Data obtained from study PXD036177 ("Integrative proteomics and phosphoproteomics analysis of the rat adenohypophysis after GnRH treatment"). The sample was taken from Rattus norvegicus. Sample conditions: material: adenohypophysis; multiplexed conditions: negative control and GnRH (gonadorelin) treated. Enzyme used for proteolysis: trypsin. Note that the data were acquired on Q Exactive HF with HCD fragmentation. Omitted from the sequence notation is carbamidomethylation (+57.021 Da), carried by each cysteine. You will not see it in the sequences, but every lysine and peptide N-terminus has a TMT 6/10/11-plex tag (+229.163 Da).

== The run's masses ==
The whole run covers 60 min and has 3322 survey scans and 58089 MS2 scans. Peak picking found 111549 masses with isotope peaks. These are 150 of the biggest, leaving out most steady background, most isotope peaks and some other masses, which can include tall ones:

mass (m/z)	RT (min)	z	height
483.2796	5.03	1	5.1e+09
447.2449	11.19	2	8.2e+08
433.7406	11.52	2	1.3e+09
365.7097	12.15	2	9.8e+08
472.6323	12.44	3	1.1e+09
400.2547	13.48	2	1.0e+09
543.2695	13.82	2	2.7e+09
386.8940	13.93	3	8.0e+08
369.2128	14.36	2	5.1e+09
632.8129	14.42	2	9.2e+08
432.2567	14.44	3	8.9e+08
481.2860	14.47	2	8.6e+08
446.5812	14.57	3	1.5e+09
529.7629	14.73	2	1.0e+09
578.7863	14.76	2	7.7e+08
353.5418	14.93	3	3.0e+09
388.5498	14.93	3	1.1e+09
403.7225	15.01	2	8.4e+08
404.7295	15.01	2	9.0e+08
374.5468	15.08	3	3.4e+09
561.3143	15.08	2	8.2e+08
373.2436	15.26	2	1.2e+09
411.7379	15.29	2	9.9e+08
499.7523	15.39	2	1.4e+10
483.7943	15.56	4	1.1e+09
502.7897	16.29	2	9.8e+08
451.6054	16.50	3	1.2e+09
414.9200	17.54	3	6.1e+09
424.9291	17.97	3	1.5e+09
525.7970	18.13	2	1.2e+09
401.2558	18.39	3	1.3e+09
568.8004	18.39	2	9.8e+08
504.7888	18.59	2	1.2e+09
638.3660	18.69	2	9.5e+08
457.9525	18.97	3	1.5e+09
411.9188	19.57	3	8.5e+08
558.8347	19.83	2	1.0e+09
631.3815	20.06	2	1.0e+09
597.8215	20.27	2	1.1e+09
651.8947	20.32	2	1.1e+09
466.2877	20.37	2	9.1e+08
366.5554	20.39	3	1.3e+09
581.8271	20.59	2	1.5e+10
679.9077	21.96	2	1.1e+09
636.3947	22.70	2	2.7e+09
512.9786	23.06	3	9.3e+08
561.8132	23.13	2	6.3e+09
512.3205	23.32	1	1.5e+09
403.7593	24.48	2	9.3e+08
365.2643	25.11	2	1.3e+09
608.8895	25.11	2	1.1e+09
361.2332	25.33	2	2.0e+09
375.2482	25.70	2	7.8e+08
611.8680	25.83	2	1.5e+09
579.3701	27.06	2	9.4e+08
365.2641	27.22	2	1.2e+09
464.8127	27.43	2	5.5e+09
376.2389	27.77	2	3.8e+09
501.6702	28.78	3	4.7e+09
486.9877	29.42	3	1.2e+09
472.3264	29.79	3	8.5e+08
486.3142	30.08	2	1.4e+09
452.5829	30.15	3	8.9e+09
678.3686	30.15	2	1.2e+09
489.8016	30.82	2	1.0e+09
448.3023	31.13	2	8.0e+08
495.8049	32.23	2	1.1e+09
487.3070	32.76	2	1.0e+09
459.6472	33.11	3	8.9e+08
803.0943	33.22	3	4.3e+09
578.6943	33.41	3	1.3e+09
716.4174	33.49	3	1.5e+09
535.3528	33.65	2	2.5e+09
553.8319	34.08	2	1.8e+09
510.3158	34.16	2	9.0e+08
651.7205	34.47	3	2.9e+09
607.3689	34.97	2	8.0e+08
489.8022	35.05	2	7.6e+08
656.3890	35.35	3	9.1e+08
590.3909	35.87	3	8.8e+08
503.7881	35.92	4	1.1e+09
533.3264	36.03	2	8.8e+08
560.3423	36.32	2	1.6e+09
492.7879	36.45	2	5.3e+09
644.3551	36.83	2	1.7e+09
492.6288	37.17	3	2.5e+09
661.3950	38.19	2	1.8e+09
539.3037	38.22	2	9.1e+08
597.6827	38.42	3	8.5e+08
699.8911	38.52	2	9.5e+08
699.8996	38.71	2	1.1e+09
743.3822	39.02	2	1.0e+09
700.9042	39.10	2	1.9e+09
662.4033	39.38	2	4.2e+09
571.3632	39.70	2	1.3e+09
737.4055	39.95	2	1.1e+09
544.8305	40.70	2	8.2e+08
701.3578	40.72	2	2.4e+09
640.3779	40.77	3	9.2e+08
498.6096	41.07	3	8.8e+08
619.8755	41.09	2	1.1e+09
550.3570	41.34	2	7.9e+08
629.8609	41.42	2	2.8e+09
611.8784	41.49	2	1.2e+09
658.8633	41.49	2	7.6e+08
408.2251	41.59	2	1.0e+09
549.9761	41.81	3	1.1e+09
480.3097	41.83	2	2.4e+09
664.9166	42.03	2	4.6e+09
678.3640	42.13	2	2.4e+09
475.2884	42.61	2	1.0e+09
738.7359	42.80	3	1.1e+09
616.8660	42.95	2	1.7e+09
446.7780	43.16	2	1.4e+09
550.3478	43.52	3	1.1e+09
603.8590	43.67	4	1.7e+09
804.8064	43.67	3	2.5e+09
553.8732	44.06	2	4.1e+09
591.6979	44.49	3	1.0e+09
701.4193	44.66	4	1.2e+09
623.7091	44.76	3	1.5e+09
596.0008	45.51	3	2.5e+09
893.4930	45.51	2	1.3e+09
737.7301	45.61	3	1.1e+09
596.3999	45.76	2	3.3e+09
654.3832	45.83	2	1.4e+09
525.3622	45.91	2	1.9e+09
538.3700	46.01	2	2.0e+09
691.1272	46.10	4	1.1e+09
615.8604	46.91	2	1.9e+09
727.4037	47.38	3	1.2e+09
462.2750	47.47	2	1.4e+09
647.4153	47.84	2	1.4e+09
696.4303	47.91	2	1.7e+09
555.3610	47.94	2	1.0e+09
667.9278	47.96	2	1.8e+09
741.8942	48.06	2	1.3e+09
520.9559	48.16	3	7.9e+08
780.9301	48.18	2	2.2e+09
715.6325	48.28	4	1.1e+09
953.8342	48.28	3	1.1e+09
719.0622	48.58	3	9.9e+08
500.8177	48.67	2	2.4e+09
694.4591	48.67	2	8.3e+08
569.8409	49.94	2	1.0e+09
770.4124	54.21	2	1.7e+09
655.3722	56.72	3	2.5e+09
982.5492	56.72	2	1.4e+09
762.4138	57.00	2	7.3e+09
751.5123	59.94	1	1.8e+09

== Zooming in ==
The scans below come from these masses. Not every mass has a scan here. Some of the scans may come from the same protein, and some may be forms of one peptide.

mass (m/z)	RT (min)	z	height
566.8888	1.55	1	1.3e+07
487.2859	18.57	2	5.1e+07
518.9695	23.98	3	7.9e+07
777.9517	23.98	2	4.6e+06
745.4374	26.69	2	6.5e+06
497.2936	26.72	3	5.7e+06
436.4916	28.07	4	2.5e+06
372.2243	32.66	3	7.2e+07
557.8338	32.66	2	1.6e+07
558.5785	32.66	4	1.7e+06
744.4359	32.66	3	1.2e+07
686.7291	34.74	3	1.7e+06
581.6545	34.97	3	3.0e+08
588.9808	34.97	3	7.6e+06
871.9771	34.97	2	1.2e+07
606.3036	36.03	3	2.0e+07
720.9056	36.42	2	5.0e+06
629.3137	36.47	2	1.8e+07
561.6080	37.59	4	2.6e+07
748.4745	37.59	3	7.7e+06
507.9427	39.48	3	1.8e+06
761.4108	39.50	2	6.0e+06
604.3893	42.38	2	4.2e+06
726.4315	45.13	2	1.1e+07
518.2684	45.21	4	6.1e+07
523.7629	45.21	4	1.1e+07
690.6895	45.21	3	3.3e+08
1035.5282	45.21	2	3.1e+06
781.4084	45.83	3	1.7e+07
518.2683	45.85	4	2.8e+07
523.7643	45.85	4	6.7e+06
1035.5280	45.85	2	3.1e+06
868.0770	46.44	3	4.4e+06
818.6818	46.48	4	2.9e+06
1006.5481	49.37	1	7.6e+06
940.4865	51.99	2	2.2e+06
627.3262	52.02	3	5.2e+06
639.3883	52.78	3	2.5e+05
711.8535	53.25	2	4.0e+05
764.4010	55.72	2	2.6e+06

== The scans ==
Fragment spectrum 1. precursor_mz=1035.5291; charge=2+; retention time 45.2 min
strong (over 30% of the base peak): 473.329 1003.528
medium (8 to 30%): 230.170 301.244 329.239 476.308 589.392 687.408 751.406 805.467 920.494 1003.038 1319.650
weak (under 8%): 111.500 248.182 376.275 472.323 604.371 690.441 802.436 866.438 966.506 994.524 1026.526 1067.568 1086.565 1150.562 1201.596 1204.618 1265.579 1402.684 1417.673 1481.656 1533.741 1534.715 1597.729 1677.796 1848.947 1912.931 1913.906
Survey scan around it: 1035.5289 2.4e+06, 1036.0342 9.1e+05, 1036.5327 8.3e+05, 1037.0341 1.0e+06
Peak assignments: 376.275 y1 +K | 473.329 y2 +P | 604.371 y3 +M | 751.406 y4 +M(ox) | 866.438 y5 +D | 1150.562 y7 +FH | 1265.579 y8 +D | 1481.656 y10 +TD | 329.239 b1 +V | 476.308 b2 +F | 589.392 b3 +I | 690.441 b4 +T | 805.467 b5 +D | 920.494 b6 +D | 1067.568 b7 +F | 1204.618 b8 +H | 1319.650 b9 +D | 1597.729 b11 +M(ox)M | 687.408 y4-CH4SO | 802.436 y5-CH4SO | 1086.565 y7-CH4SO | 1201.596 y8-CH4SO | 1417.673 y10-CH4SO | 1402.684 b10-CH4SO | 301.244 a1 | 1003.528 p-CH4SO²⁺ | 1026.526 p-H2O²⁺ | 230.170 tag ion
Top hit: VFITDDFHDM(ox)MPK
Reliability: 98%

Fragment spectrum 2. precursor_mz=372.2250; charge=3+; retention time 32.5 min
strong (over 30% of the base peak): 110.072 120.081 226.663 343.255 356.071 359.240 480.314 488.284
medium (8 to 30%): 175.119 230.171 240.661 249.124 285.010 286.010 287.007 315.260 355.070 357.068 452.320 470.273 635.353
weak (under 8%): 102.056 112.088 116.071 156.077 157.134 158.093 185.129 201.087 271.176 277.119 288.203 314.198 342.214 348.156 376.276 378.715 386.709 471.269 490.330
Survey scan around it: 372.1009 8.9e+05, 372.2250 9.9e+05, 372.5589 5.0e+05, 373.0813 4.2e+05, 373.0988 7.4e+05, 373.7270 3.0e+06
Peak assignments: 175.119 y1 +R | 288.203 y2 +L | 359.240 y3 +A | 488.284 y4 +E | 635.353 y5 +F | 386.709 y6²⁺ +H | 343.255 b1 +L | 480.314 b2 +H | 240.661 b2²⁺ | 314.198 b3²⁺ +F | 378.715 b4²⁺ +E | 158.093 y1-NH3 | 271.176 y2-NH3 | 342.214 y3-NH3 | 470.273 y4-H2O | 315.260 a1 | 452.320 a2 | 157.134 AL-CO internal | 185.129 AL internal | 201.087 EA internal | 249.124 FE-CO internal | 277.119 FE internal | 348.156 FEA internal | 102.056 imm. E | 110.072 imm. H | 112.088 imm. R-NH3 | 120.081 imm. F | 230.171 tag ion
Top hit: LHFEALR
Reliability: 99%

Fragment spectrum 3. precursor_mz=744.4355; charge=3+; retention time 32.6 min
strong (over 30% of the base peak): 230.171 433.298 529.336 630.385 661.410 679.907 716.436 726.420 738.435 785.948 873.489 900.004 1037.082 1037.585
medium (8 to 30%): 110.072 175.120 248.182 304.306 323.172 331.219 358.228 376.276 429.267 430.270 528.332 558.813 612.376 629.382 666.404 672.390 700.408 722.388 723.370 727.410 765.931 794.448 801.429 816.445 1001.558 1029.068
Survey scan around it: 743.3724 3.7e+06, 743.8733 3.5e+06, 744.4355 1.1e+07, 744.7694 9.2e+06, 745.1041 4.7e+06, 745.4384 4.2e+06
Peak assignments: 376.276 y1 +K | 433.298 y2 +G | 661.410 y4 +ID | 873.489 y6 +PD | 666.404 y8²⁺ +TK | 331.219 b1 +T | 672.390 b4 +QNV | 801.429 b5 +E | 1001.558 b7 +VT | 679.907 b8²⁺ +K | 785.948 b10²⁺ +PD | 900.004 b12²⁺ +ID | 738.435 p-H2O³⁺ | 230.171 tag ion
Top hit: TQNVEVTKPDIDGK
Reliability: 99%

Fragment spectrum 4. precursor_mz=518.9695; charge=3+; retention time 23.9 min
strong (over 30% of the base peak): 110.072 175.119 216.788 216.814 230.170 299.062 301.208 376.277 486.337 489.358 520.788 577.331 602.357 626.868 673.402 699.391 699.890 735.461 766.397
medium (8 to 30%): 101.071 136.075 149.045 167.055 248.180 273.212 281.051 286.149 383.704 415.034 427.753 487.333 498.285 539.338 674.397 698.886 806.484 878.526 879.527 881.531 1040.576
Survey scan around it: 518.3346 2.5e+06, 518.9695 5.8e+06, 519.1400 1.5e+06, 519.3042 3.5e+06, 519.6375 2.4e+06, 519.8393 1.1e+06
Peak assignments: 175.119 y1 +R | 602.357 y5 | 673.402 y6 +A | 1040.576 b8 | 520.788 b8²⁺ | 577.331 b9²⁺ +L | 626.868 b10²⁺ +V | 286.149 y2-NH3 | 498.285 b2-NH3 | 766.397 b5-NH3 | 383.704 b5-NH3²⁺ | 101.071 imm. Q | 230.170 tag ion
Top hit: ERPGNVASLVQR
Reliability: 99%

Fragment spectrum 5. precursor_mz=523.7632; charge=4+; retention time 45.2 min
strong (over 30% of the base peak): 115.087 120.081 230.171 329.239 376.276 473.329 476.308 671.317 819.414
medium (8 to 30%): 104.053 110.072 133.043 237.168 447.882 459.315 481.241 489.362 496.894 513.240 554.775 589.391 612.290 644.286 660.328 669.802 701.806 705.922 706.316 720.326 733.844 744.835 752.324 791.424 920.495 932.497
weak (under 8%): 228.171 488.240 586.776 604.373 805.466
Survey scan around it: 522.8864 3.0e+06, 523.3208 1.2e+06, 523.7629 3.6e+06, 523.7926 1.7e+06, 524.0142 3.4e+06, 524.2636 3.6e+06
Against scan 1, the neutral mass is about 21.98 Da heavier. Recurring here: that scan's b1, b2, b3, b5, b6, y1, y2 and y3.
Peak assignments: 376.276 y1 +K | 473.329 y2 +P | 237.168 y2²⁺ | 604.373 y3 +M | 513.240 y6²⁺ +HD(na)M(ox) | 586.776 y7²⁺ +F | 644.286 y8²⁺ +D | 701.806 y9²⁺ +D | 752.324 y10²⁺ +T | 329.239 b1 +V | 476.308 b2 +F | 589.391 b3 +I | 805.466 b5 +TD | 920.495 b6 +D | 671.317 b9²⁺ +FHD(na) | 744.835 b10²⁺ +M(ox) | 481.241 y6-CH4SO²⁺ | 554.775 y7-CH4SO²⁺ | 612.290 y8-CH4SO²⁺ | 669.802 y9-CH4SO²⁺ | 720.326 y10-CH4SO²⁺ | 104.053 imm. M | 110.072 imm. H | 120.081 imm. F | 230.171 tag ion
Top hit: VFITDDFHDM(ox)MPK with a sodium ion in place of a proton (+21.982 Da); the site is not settled
Reliability: 90%

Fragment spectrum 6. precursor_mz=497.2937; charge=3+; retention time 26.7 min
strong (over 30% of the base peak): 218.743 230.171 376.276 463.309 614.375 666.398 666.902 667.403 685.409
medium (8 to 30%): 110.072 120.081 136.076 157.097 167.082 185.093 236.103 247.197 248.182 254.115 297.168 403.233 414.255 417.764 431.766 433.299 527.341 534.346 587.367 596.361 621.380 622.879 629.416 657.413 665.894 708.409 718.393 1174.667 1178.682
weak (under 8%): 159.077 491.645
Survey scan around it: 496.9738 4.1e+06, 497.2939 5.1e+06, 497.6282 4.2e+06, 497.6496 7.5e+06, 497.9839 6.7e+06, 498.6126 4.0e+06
Peak assignments: 376.276 y1 +K | 463.309 y2 +S | 534.346 y3 +A | 621.380 y4 +S | 708.409 y5 +S | 403.233 y6²⁺ +P | 414.255 b2 +PS | 527.341 b3 +L | 614.375 b4 +S | 685.409 b5 +A | 596.361 b4-H2O | 667.403 b5-H2O | 657.413 a5 | 157.097 PS-CO internal | 159.077 SA internal | 167.082 PS-H2O internal | 185.093 PS internal | 230.171 tag ion
Top hit: PSLSAPSSASK
Reliability: 99%

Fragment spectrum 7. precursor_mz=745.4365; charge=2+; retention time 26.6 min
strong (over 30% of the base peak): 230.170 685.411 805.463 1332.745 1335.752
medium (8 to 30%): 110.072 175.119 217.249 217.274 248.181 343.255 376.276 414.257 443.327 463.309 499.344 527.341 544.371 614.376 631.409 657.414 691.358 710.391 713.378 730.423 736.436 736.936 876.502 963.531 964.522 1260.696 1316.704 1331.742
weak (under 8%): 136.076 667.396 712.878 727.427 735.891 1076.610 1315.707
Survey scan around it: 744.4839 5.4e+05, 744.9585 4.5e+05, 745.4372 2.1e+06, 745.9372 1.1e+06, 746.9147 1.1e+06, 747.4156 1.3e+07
The same neutral mass as scan 6, at another charge and at about the same time. Shared peaks include that scan's b2, b3, b4, b5, y1 and y2.
Peak assignments: 376.276 y1 +K | 463.309 y2 +S | 805.463 y6 | 876.502 y7 +A | 963.531 y8 +S | 1076.610 y9 +L | 414.257 b2 +PS | 527.341 b3 +L | 614.376 b4 +S | 685.411 b5 +A | 667.396 b5-H2O | 499.344 a3 | 657.414 a5 | 736.436 p-H2O²⁺ | 230.170 tag ion | 736.936 p-H2O²⁺+i
Top hit: PSLSAPSSASK
Reliability: 99%

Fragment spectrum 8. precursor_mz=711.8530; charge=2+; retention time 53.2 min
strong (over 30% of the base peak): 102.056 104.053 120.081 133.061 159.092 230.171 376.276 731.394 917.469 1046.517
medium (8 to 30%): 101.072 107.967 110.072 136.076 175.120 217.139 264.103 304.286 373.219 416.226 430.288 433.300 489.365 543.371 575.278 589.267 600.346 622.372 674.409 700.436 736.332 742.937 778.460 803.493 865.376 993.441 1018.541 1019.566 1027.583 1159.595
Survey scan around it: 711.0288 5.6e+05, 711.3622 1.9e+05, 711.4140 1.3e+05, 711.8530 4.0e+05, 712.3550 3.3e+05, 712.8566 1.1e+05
Peak assignments: 133.061 y1 +N | 264.103 y2 +M | 430.288 b2 +TV | 731.394 b4 +WD | 917.469 b5 +W | 1046.517 b6 +E | 1159.595 b7 +L | 102.056 imm. E | 104.053 imm. M | 159.092 imm. W | 230.171 tag ion
Top hit: TVWDWELMN
Reliability: 99%

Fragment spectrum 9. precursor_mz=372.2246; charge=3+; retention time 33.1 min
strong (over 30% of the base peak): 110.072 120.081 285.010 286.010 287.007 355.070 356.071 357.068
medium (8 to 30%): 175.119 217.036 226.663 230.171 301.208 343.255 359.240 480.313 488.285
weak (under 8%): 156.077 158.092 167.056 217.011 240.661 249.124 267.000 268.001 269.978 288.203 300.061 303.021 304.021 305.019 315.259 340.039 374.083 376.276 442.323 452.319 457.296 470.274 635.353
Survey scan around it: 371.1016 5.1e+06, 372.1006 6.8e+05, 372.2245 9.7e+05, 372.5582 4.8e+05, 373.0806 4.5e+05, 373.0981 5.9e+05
Same precursor as scan 2. The peaks in common include scan 2's b1, b2, b2²⁺, y1, y2, y3, y4 and y5.
Peak assignments: 175.119 y1 +R | 288.203 y2 +L | 359.240 y3 +A | 488.285 y4 +E | 635.353 y5 +F | 343.255 b1 +L | 480.313 b2 +H | 240.661 b2²⁺ | 158.092 y1-NH3 | 470.274 y4-H2O | 315.259 a1 | 452.319 a2 | 110.072 imm. H | 120.081 imm. F | 230.171 tag ion
Top hit: LHFEALR
Reliability: 99%

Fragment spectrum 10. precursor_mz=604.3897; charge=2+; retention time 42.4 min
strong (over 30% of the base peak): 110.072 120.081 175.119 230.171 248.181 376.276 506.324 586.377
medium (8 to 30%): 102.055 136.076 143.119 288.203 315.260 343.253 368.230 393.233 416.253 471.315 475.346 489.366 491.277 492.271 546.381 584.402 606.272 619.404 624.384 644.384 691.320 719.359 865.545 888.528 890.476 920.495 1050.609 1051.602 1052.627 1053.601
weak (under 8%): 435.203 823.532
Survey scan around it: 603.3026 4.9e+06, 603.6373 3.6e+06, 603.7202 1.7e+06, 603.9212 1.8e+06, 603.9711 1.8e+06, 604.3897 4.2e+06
Peak assignments: 175.119 y1 +R | 288.203 y2 +I | 624.384 y6 | 343.253 b1 +I | 471.315 b2 +Q | 584.402 b3 +I | 823.532 b6 +PAA | 368.230 y3-NH3 | 315.260 a1 | 230.171 tag ion
Top hit: IQIPAAPIR
Reliability: 99%

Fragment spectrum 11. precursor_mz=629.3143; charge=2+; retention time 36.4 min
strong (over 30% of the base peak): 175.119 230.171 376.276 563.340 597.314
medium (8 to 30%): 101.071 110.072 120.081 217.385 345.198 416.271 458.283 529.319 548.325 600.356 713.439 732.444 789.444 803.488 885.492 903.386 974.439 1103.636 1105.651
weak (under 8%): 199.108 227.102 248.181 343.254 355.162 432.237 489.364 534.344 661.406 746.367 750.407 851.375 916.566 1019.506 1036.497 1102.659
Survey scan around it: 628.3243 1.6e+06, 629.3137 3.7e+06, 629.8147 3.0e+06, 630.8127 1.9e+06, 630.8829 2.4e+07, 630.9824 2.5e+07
Peak assignments: 175.119 y1 +R | 343.254 b1 +L | 750.407 b4 +FME | 851.375 y7-CH4SO | 1019.506 b7-CH4SO | 597.314 p-CH4SO²⁺ | 120.081 imm. F | 230.171 tag ion
Top hit: LFMEM(ox)ADR
Reliability: 85%
Next best: anything else 15%

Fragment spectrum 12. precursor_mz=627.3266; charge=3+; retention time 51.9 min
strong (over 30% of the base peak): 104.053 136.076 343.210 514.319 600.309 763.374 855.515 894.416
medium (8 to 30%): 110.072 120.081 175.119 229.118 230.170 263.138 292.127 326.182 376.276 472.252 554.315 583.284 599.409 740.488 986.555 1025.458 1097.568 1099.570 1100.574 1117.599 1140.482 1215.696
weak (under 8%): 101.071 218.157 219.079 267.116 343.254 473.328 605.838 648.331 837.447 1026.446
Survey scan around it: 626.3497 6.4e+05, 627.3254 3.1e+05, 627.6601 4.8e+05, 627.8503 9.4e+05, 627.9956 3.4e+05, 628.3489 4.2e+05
Peak assignments: 175.119 y1 +R | 343.210 y3 +PA | 472.252 y4 +E | 600.309 y5 +Q | 763.374 y6 +Y | 894.416 y7 +M | 1025.458 y8 +M | 1140.482 y9 +D | 343.254 b1 +L | 514.319 b3 +GN | 740.488 b5 +LL | 855.515 b6 +D | 986.555 b7 +M | 1117.599 b8 +M | 326.182 y3-NH3 | 583.284 y5-NH3 | 1100.574 b8-NH3 | 229.118 LD internal | 292.127 YQ internal | 101.071 imm. Q | 104.053 imm. M | 136.076 imm. Y | 230.170 tag ion
Top hit: LGNLLDMMYQEPAR
Reliability: 99%

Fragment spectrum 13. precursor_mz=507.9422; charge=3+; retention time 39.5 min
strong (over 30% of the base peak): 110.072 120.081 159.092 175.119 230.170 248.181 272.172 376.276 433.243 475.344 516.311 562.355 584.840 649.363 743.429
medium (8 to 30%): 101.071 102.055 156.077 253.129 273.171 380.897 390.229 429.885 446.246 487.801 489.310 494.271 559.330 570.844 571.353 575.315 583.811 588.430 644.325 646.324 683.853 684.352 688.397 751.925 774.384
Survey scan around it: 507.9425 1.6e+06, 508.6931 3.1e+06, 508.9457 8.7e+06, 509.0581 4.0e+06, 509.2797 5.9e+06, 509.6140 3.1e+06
Peak assignments: 376.276 y1 +K | 562.355 y2 +W | 646.324 b4 | 774.384 b6 +AG | 273.171 y2-NH3²⁺ | 494.271 y6-H2O²⁺ | 102.055 imm. E | 159.092 imm. W | 230.170 tag ion
Top hit: ETGEAGWWK
Reliability: 99%

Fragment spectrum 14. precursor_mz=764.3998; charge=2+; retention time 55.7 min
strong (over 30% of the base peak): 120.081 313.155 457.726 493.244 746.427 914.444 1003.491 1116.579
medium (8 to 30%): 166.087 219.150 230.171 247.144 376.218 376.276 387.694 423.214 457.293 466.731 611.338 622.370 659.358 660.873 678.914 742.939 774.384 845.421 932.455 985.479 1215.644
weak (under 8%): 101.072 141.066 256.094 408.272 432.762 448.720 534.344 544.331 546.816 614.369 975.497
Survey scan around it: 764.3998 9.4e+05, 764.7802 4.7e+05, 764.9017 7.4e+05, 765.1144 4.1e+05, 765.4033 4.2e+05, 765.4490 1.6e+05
Peak assignments: 166.087 y1 +F | 313.155 y2 +F | 544.331 b3 +NLS | 659.358 b4 +D | 774.384 b5 +D | 845.421 b6 +A | 932.455 b7 +S | 1003.491 b8 +A | 1116.579 b9 +L | 1215.644 b10 +V | 914.444 b7-H2O | 985.479 b8-H2O | 975.497 a8 | 219.150 VF-CO internal | 247.144 VF internal | 120.081 imm. F | 230.171 tag ion
Top hit: NLSDDASALVFF
Reliability: 99%

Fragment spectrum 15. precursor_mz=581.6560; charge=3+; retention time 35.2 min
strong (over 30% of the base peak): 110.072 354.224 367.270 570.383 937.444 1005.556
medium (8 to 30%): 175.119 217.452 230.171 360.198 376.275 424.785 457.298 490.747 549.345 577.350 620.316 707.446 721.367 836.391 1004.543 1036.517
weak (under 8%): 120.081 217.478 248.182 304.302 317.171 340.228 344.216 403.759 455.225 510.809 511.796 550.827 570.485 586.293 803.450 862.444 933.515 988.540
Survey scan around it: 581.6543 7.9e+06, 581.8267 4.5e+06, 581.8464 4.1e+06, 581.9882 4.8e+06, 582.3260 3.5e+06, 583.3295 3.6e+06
Peak assignments: 175.119 y1 +R | 620.316 y6 | 721.367 y7 +T | 836.391 y8 +D | 937.444 y9 +T | 1036.517 y10 +V | 344.216 b1 +N | 457.298 b2 +L | 570.383 b3 +L | 707.446 b4 +H | 354.224 b4²⁺ | 403.759 b5²⁺ +V | 511.796 b7²⁺ +TD | 1005.556 b7-NH3 | 110.072 imm. H | 230.171 tag ion
Top hit: NLLHVTDTGVGMTR
Reliability: 99%

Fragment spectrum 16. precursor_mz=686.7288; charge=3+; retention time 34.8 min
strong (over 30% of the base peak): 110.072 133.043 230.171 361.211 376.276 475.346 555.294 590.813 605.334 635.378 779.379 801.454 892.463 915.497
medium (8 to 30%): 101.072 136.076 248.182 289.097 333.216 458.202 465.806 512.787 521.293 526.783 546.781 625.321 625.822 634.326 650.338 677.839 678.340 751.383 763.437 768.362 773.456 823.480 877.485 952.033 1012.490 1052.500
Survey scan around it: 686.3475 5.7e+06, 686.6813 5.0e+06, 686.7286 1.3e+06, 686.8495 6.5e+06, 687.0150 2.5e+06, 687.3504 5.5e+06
Peak assignments: 376.276 y1 +K | 465.806 b4²⁺ | 101.072 imm. Q | 133.043 imm. C(cam) | 136.076 imm. Y | 230.171 tag ion
Top hit: TKLEPGFQYCK
Reliability: 60%
Next best: anything else 40%
Another precursor seems to contribute: GSFEELCQNQCVK/3 at m/z 686.35, with 475.346 y2 | 521.293 b3 | 635.378 y3 | 650.338 b4 | 763.437 y4 | 779.379 b5 | 892.463 b6

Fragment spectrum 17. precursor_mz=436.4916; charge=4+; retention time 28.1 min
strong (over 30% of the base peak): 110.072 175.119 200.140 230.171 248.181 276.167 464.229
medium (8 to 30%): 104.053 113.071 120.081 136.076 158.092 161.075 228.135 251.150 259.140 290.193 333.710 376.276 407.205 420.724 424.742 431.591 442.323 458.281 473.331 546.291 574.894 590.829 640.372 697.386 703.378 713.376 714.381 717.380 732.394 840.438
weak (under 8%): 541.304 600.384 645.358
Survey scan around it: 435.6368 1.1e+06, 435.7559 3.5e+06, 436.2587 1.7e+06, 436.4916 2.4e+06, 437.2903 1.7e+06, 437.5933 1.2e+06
Peak assignments: 175.119 y1 +R | 276.167 y2 +T | 407.205 y3 +M | 464.229 y4 +G | 590.829 b9²⁺ | 640.372 b10²⁺ +V | 158.092 y1-NH3 | 259.140 y2-NH3 | 251.150 LH internal | 104.053 imm. M | 110.072 imm. H | 230.171 tag ion
Top hit: NLLHVTDTGVGMTR
Reliability: 90%

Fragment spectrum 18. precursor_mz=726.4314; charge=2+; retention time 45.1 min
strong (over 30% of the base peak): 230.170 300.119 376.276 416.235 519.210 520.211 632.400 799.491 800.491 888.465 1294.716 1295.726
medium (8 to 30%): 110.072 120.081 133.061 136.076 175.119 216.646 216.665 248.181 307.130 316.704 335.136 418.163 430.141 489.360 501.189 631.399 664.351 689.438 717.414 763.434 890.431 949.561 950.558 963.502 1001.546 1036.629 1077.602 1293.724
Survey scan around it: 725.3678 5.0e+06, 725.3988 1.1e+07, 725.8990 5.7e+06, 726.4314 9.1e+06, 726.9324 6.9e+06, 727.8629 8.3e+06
Peak assignments: nothing assigned
Top hit: unidentified

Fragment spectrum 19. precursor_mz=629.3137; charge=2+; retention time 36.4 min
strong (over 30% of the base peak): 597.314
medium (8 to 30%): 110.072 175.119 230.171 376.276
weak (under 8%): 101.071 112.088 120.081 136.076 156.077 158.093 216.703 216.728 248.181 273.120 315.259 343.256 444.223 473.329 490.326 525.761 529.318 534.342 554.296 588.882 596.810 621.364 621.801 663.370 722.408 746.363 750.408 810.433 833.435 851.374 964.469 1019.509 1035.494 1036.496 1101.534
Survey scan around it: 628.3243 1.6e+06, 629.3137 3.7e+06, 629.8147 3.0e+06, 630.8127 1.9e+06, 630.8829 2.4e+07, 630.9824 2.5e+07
The same precursor as scan 11 and at about the same time. The peaks in common include that scan's b1, b4 and y1.
Peak assignments: 175.119 y1 +R | 343.256 b1 +L | 490.326 b2 +F | 621.364 b3 +M | 750.408 b4 +E | 158.093 y1-NH3 | 273.120 y2-NH3 | 444.223 y4-CH4SO | 851.374 y7-CH4SO | 1019.509 b7-CH4SO | 315.259 a1 | 722.408 a4 | 597.314 p-CH4SO²⁺ | 112.088 imm. R-NH3 | 120.081 imm. F | 230.171 tag ion
Top hit: LFMEM(ox)ADR
Reliability: 99%

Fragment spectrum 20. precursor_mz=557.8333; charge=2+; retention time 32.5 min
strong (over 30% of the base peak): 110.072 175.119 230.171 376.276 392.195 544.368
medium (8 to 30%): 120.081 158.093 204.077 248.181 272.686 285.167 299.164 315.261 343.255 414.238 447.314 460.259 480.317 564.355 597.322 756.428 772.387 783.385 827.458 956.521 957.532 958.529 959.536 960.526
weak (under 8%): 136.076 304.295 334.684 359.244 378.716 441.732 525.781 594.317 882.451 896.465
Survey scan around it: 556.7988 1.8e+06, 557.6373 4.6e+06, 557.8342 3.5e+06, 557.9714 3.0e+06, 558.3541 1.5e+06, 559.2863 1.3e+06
Same neutral mass as scan 9, in a different charge state. Shared peaks include scan 9's b1, b2, y1 and y3.
Peak assignments: 175.119 y1 +R | 359.244 y3 +AL | 343.255 b1 +L | 480.317 b2 +H | 756.428 b4 +FE | 378.716 b4²⁺ | 827.458 b5 +A | 414.238 b5²⁺ | 158.093 y1-NH3 | 315.261 a1 | 110.072 imm. H | 120.081 imm. F | 230.171 tag ion
Top hit: LHFEALR
Reliability: 85%
Next best: IFHEALR 10%
The evidence is split between these peptides.

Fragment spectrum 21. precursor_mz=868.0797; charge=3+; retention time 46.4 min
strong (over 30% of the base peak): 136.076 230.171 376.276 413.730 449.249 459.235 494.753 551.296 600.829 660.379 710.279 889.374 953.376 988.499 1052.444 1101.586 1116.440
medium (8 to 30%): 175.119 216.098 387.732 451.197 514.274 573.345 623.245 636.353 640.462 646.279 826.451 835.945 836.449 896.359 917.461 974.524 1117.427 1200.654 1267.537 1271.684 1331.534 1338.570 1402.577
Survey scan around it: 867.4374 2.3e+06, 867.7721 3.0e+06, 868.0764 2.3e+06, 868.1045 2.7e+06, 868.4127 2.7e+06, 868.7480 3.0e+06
Peak assignments: 175.119 y1 +R | 451.197 y3 +M(ox)E | 623.245 y5 +GN(deam) | 710.279 y6 +S | 896.359 y7 +W | 953.376 y8 +G | 1116.440 y9 +Y | 1331.534 y11 +SQ | 1402.577 y12 +A | 573.345 b3 +LTE | 660.379 b4 +S | 917.461 b6 +PC | 988.499 b7 +A | 1101.586 b8 +L | 1200.654 b9 +V | 1271.684 b10 +A | 646.279 y6-CH4SO | 1052.444 y9-CH4SO | 1267.537 y11-CH4SO | 1338.570 y12-CH4SO | 216.098 SQ internal | 136.076 imm. Y | 230.171 tag ion
Top hit: LTESPCALVASQYGWSGN(deam)M(ox)ER
Reliability: 98%

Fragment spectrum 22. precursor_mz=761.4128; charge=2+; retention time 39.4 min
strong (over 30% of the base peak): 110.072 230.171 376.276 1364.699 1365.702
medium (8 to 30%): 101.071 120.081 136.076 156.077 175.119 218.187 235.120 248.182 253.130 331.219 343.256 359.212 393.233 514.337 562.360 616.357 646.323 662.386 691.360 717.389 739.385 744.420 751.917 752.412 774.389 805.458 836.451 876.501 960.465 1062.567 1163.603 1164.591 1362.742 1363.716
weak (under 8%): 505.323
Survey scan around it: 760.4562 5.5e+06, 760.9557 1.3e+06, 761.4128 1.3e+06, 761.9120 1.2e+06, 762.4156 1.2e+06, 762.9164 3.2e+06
The same neutral mass as scan 13, at another charge and at about the same time. Recurring here: that scan's b4, b6, y1 and y2.
Peak assignments: 376.276 y1 +K | 562.360 y2 +W | 805.458 y4 +GW | 876.501 y5 +A | 1062.567 y7 +GE | 1163.603 y8 +T | 359.212 b1 +E | 646.323 b4 +TGE | 774.389 b6 +AG | 960.465 b7 +W | 331.219 a1 | 752.412 p-H2O²⁺ | 230.171 tag ion
Top hit: ETGEAGWWK
Reliability: 99%

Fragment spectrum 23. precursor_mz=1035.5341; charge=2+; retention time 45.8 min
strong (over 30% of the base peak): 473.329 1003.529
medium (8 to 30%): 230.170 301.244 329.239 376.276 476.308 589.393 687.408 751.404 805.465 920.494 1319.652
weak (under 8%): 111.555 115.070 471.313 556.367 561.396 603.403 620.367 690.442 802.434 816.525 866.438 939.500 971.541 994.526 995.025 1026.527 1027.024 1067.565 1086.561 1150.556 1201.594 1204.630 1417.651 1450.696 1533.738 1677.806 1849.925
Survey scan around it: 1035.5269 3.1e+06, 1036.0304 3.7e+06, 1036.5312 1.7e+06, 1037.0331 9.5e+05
Same precursor as scan 1. A modification may sit on another residue here, which would move the fragments between the two sites. The peaks in common include scan 1's b7, b8, b9, y1, y2, y4, y5 and y7.
Peak assignments: 376.276 y1 +K | 473.329 y2 +P | 620.367 y3 +M(ox) | 751.404 y4 +M | 866.438 y5 +D | 1150.556 y7 +FH | 329.239 b1 +V | 476.308 b2 +F | 589.393 b3 +I | 690.442 b4 +T | 805.465 b5 +D | 920.494 b6 +D | 1067.565 b7 +F | 1204.630 b8 +H | 1319.652 b9 +D | 1450.696 b10 +M | 556.367 y3-CH4SO | 687.408 y4-CH4SO | 802.434 y5-CH4SO | 939.500 y6-CH4SO | 1086.561 y7-CH4SO | 1201.594 y8-CH4SO | 1533.738 b11-CH4SO | 301.244 a1 | 561.396 a3 | 1003.529 p-CH4SO²⁺ | 1026.527 p-H2O²⁺ | 1027.024 p-NH3²⁺ | 230.170 tag ion
Top hit: VFITDDFHDMM(ox)PK
Reliability: 90%

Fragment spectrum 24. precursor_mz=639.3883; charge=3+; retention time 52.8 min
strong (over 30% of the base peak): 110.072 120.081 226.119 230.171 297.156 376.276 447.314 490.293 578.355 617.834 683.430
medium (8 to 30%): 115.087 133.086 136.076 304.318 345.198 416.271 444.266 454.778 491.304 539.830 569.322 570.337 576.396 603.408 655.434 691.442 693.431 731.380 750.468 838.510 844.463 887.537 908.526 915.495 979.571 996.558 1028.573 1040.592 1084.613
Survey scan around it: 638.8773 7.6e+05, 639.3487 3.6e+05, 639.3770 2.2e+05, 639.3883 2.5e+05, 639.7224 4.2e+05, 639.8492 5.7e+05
Peak assignments: 376.276 y1 +K | 447.314 y2 +A | 578.355 y3 +M | 691.442 y4 +L | 838.510 y5 +F | 416.271 b2 +SV | 570.337 b4 +PG | 683.430 b5 +L | 908.526 b7 +PQ | 979.571 b8 +A | 655.434 a5 | 226.119 PQ internal | 297.156 PQA internal | 120.081 imm. F | 230.171 tag ion
Top hit: SVPGLPQAVFLMAK
Reliability: 99%

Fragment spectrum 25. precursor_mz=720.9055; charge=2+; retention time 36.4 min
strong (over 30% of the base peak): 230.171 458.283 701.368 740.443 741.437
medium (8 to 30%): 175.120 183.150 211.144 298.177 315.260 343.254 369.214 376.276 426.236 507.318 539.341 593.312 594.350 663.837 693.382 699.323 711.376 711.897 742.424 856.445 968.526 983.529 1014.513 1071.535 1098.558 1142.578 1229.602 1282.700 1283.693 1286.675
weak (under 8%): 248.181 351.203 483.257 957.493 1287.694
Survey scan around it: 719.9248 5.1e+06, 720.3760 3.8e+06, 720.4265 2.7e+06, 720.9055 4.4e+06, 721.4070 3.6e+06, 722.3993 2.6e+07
Peak assignments: 175.120 y1 +R | 740.443 y7 | 983.529 y9 +QD | 1098.558 y10 +N(deam) | 343.254 b1 +I | 458.283 b2 +N(deam) | 701.368 b4 +QD | 968.526 b7 +PLG | 315.260 a1 | 711.897 p-H2O²⁺ | 183.150 PL-CO internal | 211.144 PL internal | 230.171 tag ion
Top hit: IN(deam)QDPLGIQGR
Reliability: 99%

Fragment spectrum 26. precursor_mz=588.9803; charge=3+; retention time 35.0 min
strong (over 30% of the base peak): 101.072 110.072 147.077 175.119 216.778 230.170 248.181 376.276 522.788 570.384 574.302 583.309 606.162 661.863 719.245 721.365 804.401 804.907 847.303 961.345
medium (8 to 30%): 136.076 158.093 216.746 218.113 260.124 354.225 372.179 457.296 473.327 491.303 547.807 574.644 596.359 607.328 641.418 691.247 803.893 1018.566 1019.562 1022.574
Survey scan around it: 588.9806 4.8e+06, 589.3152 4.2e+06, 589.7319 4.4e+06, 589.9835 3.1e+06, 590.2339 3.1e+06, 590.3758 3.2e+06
Peak assignments: 175.119 y1 +R | 721.365 y7 | 457.296 b2 +NL | 570.384 b3 +L | 354.225 b4²⁺ +H | 522.788 b7²⁺ +VTD(na) | 158.093 y1-NH3 | 583.309 p-NH3³⁺ | 110.072 imm. H | 230.170 tag ion
Top hit: NLLHVTDTGVGMTR, carrying a sodium ion in place of a proton (+21.982 Da) at an undetermined site
Reliability: 40%
Next best: anything else 60%

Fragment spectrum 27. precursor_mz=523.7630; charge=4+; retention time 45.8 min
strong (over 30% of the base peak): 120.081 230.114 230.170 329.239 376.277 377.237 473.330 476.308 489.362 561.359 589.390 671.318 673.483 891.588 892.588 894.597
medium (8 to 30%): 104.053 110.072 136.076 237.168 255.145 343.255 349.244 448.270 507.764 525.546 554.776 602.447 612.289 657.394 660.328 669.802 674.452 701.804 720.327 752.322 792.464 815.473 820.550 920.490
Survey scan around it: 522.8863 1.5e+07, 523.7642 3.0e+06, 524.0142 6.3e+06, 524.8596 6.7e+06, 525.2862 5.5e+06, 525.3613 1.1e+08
The same precursor as scan 5. The peaks in common include scan 5's b3, b6, b9²⁺, y1, y2, y2²⁺, y9²⁺ and y10²⁺.
Peak assignments: 376.277 y1 +K | 473.330 y2 +P | 237.168 y2²⁺ | 701.804 y9²⁺ | 752.322 y10²⁺ +T | 329.239 b1 +V | 476.308 b2 +F | 589.390 b3 +I | 920.490 b6 +TDD | 671.318 b9²⁺ +FHD(na) | 669.802 y9-CH4SO²⁺ | 720.327 y10-CH4SO²⁺ | 507.764 p-CH4SO⁴⁺ | 104.053 imm. M | 110.072 imm. H | 120.081 imm. F | 230.170 tag ion
Top hit: VFITDDFHDM(ox)MPK + a sodium ion in place of a proton (+21.982 Da) (site open)
Reliability: 55%
Next best: VFITDDFHDMM(ox)PK plus a sodium ion in place of a proton (+21.982 Da), site not determined 35%
Too few site-determining ions to place the modification firmly.

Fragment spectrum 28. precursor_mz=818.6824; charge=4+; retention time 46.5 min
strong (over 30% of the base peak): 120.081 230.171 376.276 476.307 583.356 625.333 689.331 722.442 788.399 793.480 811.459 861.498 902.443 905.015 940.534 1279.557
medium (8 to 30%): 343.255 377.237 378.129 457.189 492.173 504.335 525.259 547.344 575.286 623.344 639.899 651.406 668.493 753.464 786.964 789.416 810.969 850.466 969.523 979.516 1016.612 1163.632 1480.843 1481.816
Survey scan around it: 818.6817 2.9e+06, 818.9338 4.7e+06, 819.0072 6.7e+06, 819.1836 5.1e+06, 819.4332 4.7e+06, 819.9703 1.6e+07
Peak assignments: 376.276 y1 +K | 583.356 y8²⁺ | 639.899 y9²⁺ +L | 753.464 y11²⁺ +NL | 861.498 y13²⁺ +SE | 905.015 y14²⁺ +S | 940.534 y15²⁺ +A | 575.286 b3 +ETD | 689.331 b4 +N | 788.399 b5 +V | 902.443 b6 +N | 1279.557 b9 +FDD | 378.129 FDD internal | 492.173 NFDD internal | 120.081 imm. F | 230.171 tag ion
Top hit: ETDNVNFDDIASSENLLHLTANRPK
Reliability: 99%

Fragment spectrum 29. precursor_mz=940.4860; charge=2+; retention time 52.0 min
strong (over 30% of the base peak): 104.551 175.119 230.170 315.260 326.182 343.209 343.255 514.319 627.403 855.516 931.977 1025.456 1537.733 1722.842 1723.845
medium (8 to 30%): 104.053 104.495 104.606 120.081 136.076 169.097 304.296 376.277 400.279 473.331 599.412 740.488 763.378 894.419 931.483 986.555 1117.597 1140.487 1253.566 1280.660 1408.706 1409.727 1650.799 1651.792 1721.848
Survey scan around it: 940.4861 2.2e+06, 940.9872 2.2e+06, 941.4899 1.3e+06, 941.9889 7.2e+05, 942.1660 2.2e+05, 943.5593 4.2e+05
The same neutral mass as scan 12, in a different charge state and at about the same time. Recurring here: scan 12's b7, b8, y1, y3, y6, y7, y8 and y9.
Peak assignments: 175.119 y1 +R | 343.209 y3 +PA | 763.378 y6 +YQE | 894.419 y7 +M | 1025.456 y8 +M | 1140.487 y9 +D | 1253.566 y10 +L | 343.255 b1 +L | 400.279 b2 +G | 514.319 b3 +N | 627.403 b4 +L | 740.488 b5 +L | 855.516 b6 +D | 986.555 b7 +M | 1117.597 b8 +M | 1280.660 b9 +Y | 1408.706 b10 +Q | 326.182 y3-NH3 | 315.260 a1 | 599.412 a4 | 931.483 p-H2O²⁺ | 931.977 p-NH3²⁺ | 169.097 PA internal | 104.053 imm. M | 136.076 imm. Y | 230.170 tag ion
Top hit: LGNLLDMMYQEPAR
Reliability: 99%

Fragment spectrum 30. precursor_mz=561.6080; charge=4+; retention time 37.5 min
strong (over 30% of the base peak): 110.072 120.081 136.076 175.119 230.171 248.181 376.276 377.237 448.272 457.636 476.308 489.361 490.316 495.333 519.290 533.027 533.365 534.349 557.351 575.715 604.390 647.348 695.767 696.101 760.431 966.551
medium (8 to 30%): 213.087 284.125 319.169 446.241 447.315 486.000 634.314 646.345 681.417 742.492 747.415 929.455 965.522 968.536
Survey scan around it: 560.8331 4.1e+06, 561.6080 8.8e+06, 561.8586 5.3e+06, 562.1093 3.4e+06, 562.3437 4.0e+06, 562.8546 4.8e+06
Peak assignments: 175.119 y1 +R | 319.169 y3 +GS | 519.290 y5 +SL | 647.348 y6 +Q | 760.431 y7 +L | 457.636 b6³⁺ | 742.492 b7²⁺ +I | 495.333 b7³⁺ | 533.027 b8³⁺ +L | 575.715 b9³⁺ +Q | 557.351 p-NH3⁴⁺ | 230.171 tag ion | 533.365 b8³⁺+i
Top hit: KSEKPLILQSLGSR
Reliability: 90%

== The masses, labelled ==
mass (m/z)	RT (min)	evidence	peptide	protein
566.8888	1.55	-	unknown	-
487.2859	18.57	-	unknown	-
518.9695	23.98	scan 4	ERPGNVASLVQR	Cd2ap
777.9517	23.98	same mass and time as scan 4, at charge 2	ERPGNVASLVQR	Cd2ap
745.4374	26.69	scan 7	PSLSAPSSASK	Cd2ap
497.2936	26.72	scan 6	PSLSAPSSASK	Cd2ap
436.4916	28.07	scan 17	NLLHVTDTGVGMTR	Hsp90b1
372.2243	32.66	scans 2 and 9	LHFEALR	Dguok
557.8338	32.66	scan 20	LHFEALR	Dguok
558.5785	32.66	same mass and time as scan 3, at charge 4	TQNVEVTKPDIDGK	Cd2ap
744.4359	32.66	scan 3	TQNVEVTKPDIDGK	Cd2ap
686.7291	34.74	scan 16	TKLEPGFQYCK (uncertain)	Ttc21b, if the peptide is right
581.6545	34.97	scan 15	NLLHVTDTGVGMTR	Hsp90b1
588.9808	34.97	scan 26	NLLHVTDTGVGMTR, carrying a sodium ion in place of a proton (+21.982 Da) at an undetermined site (only a guess)	Hsp90b1, if the peptide is right
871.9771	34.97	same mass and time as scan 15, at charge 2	NLLHVTDTGVGMTR	Hsp90b1
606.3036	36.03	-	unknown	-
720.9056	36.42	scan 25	IN(deam)QDPLGIQGR	Naga
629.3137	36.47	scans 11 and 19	LFMEM(ox)ADR	Naga
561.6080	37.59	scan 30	KSEKPLILQSLGSR	Cd2ap
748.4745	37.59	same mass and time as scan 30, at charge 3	KSEKPLILQSLGSR	Cd2ap
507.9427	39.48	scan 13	ETGEAGWWK	Cd2ap
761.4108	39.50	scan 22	ETGEAGWWK	Cd2ap
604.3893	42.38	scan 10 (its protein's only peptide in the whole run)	IQIPAAPIR	Extl3 (rests on one peptide)
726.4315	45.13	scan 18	unknown	-
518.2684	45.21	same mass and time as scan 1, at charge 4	VFITDDFHDM(ox)MPK	Hsp90b1
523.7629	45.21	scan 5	VFITDDFHDM(ox)MPK + a sodium ion in place of a proton (+21.982 Da) (site open)	Hsp90b1
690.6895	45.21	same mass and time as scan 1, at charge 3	VFITDDFHDM(ox)MPK	Hsp90b1
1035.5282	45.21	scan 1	VFITDDFHDM(ox)MPK	Hsp90b1
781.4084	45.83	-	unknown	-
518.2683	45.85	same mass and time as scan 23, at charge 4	VFITDDFHDMM(ox)PK	Hsp90b1
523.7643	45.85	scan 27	VFITDDFHDM(ox)MPK with a sodium ion in place of a proton (+21.982 Da); the site is not settled (site uncertain)	Hsp90b1
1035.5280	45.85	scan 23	VFITDDFHDMM(ox)PK	Hsp90b1
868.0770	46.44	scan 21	LTESPCALVASQYGWSGN(deam)M(ox)ER	Hsp90b1
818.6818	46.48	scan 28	ETDNVNFDDIASSENLLHLTANRPK	Cd2ap
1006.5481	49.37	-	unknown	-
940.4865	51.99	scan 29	LGNLLDMMYQEPAR	Dguok
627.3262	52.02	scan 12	LGNLLDMMYQEPAR	Dguok
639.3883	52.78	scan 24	SVPGLPQAVFLMAK	Ttc21b
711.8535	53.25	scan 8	TVWDWELMN	Hsp90b1
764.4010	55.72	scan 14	NLSDDASALVFF	Naga

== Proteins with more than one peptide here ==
- Scans 1, 5, 8, 15, 17, 21, 23 and 27: 4 peptides of Endoplasmin (Hsp90b1, Q66HD0). These scans cover residues 143-156, 329-337, 416-428 and 640-660 of its 804 residues. Scan 26 may belong here too.
- Scans 2, 9, 12, 20 and 29: 2 peptides of Deoxyguanosine kinase (Dguok, D3ZDE4). These scans cover residues 92-105 and 293-299 of its 334 residues.
- Scans 3, 4, 6, 7, 13, 22, 28 and 30: 6 peptides of CD2-associated protein (Cd2ap, F1LRS8). These scans cover residues 73-84, 240-267, 302-310, 471-495 and 545-555 of its 637 residues.
- Scans 11, 14, 19 and 25: 3 peptides of Alpha-N-acetylgalactosaminidase (Naga, Q66H12). These scans cover residues 54-61, 305-315 and 330-341 of its 415 residues.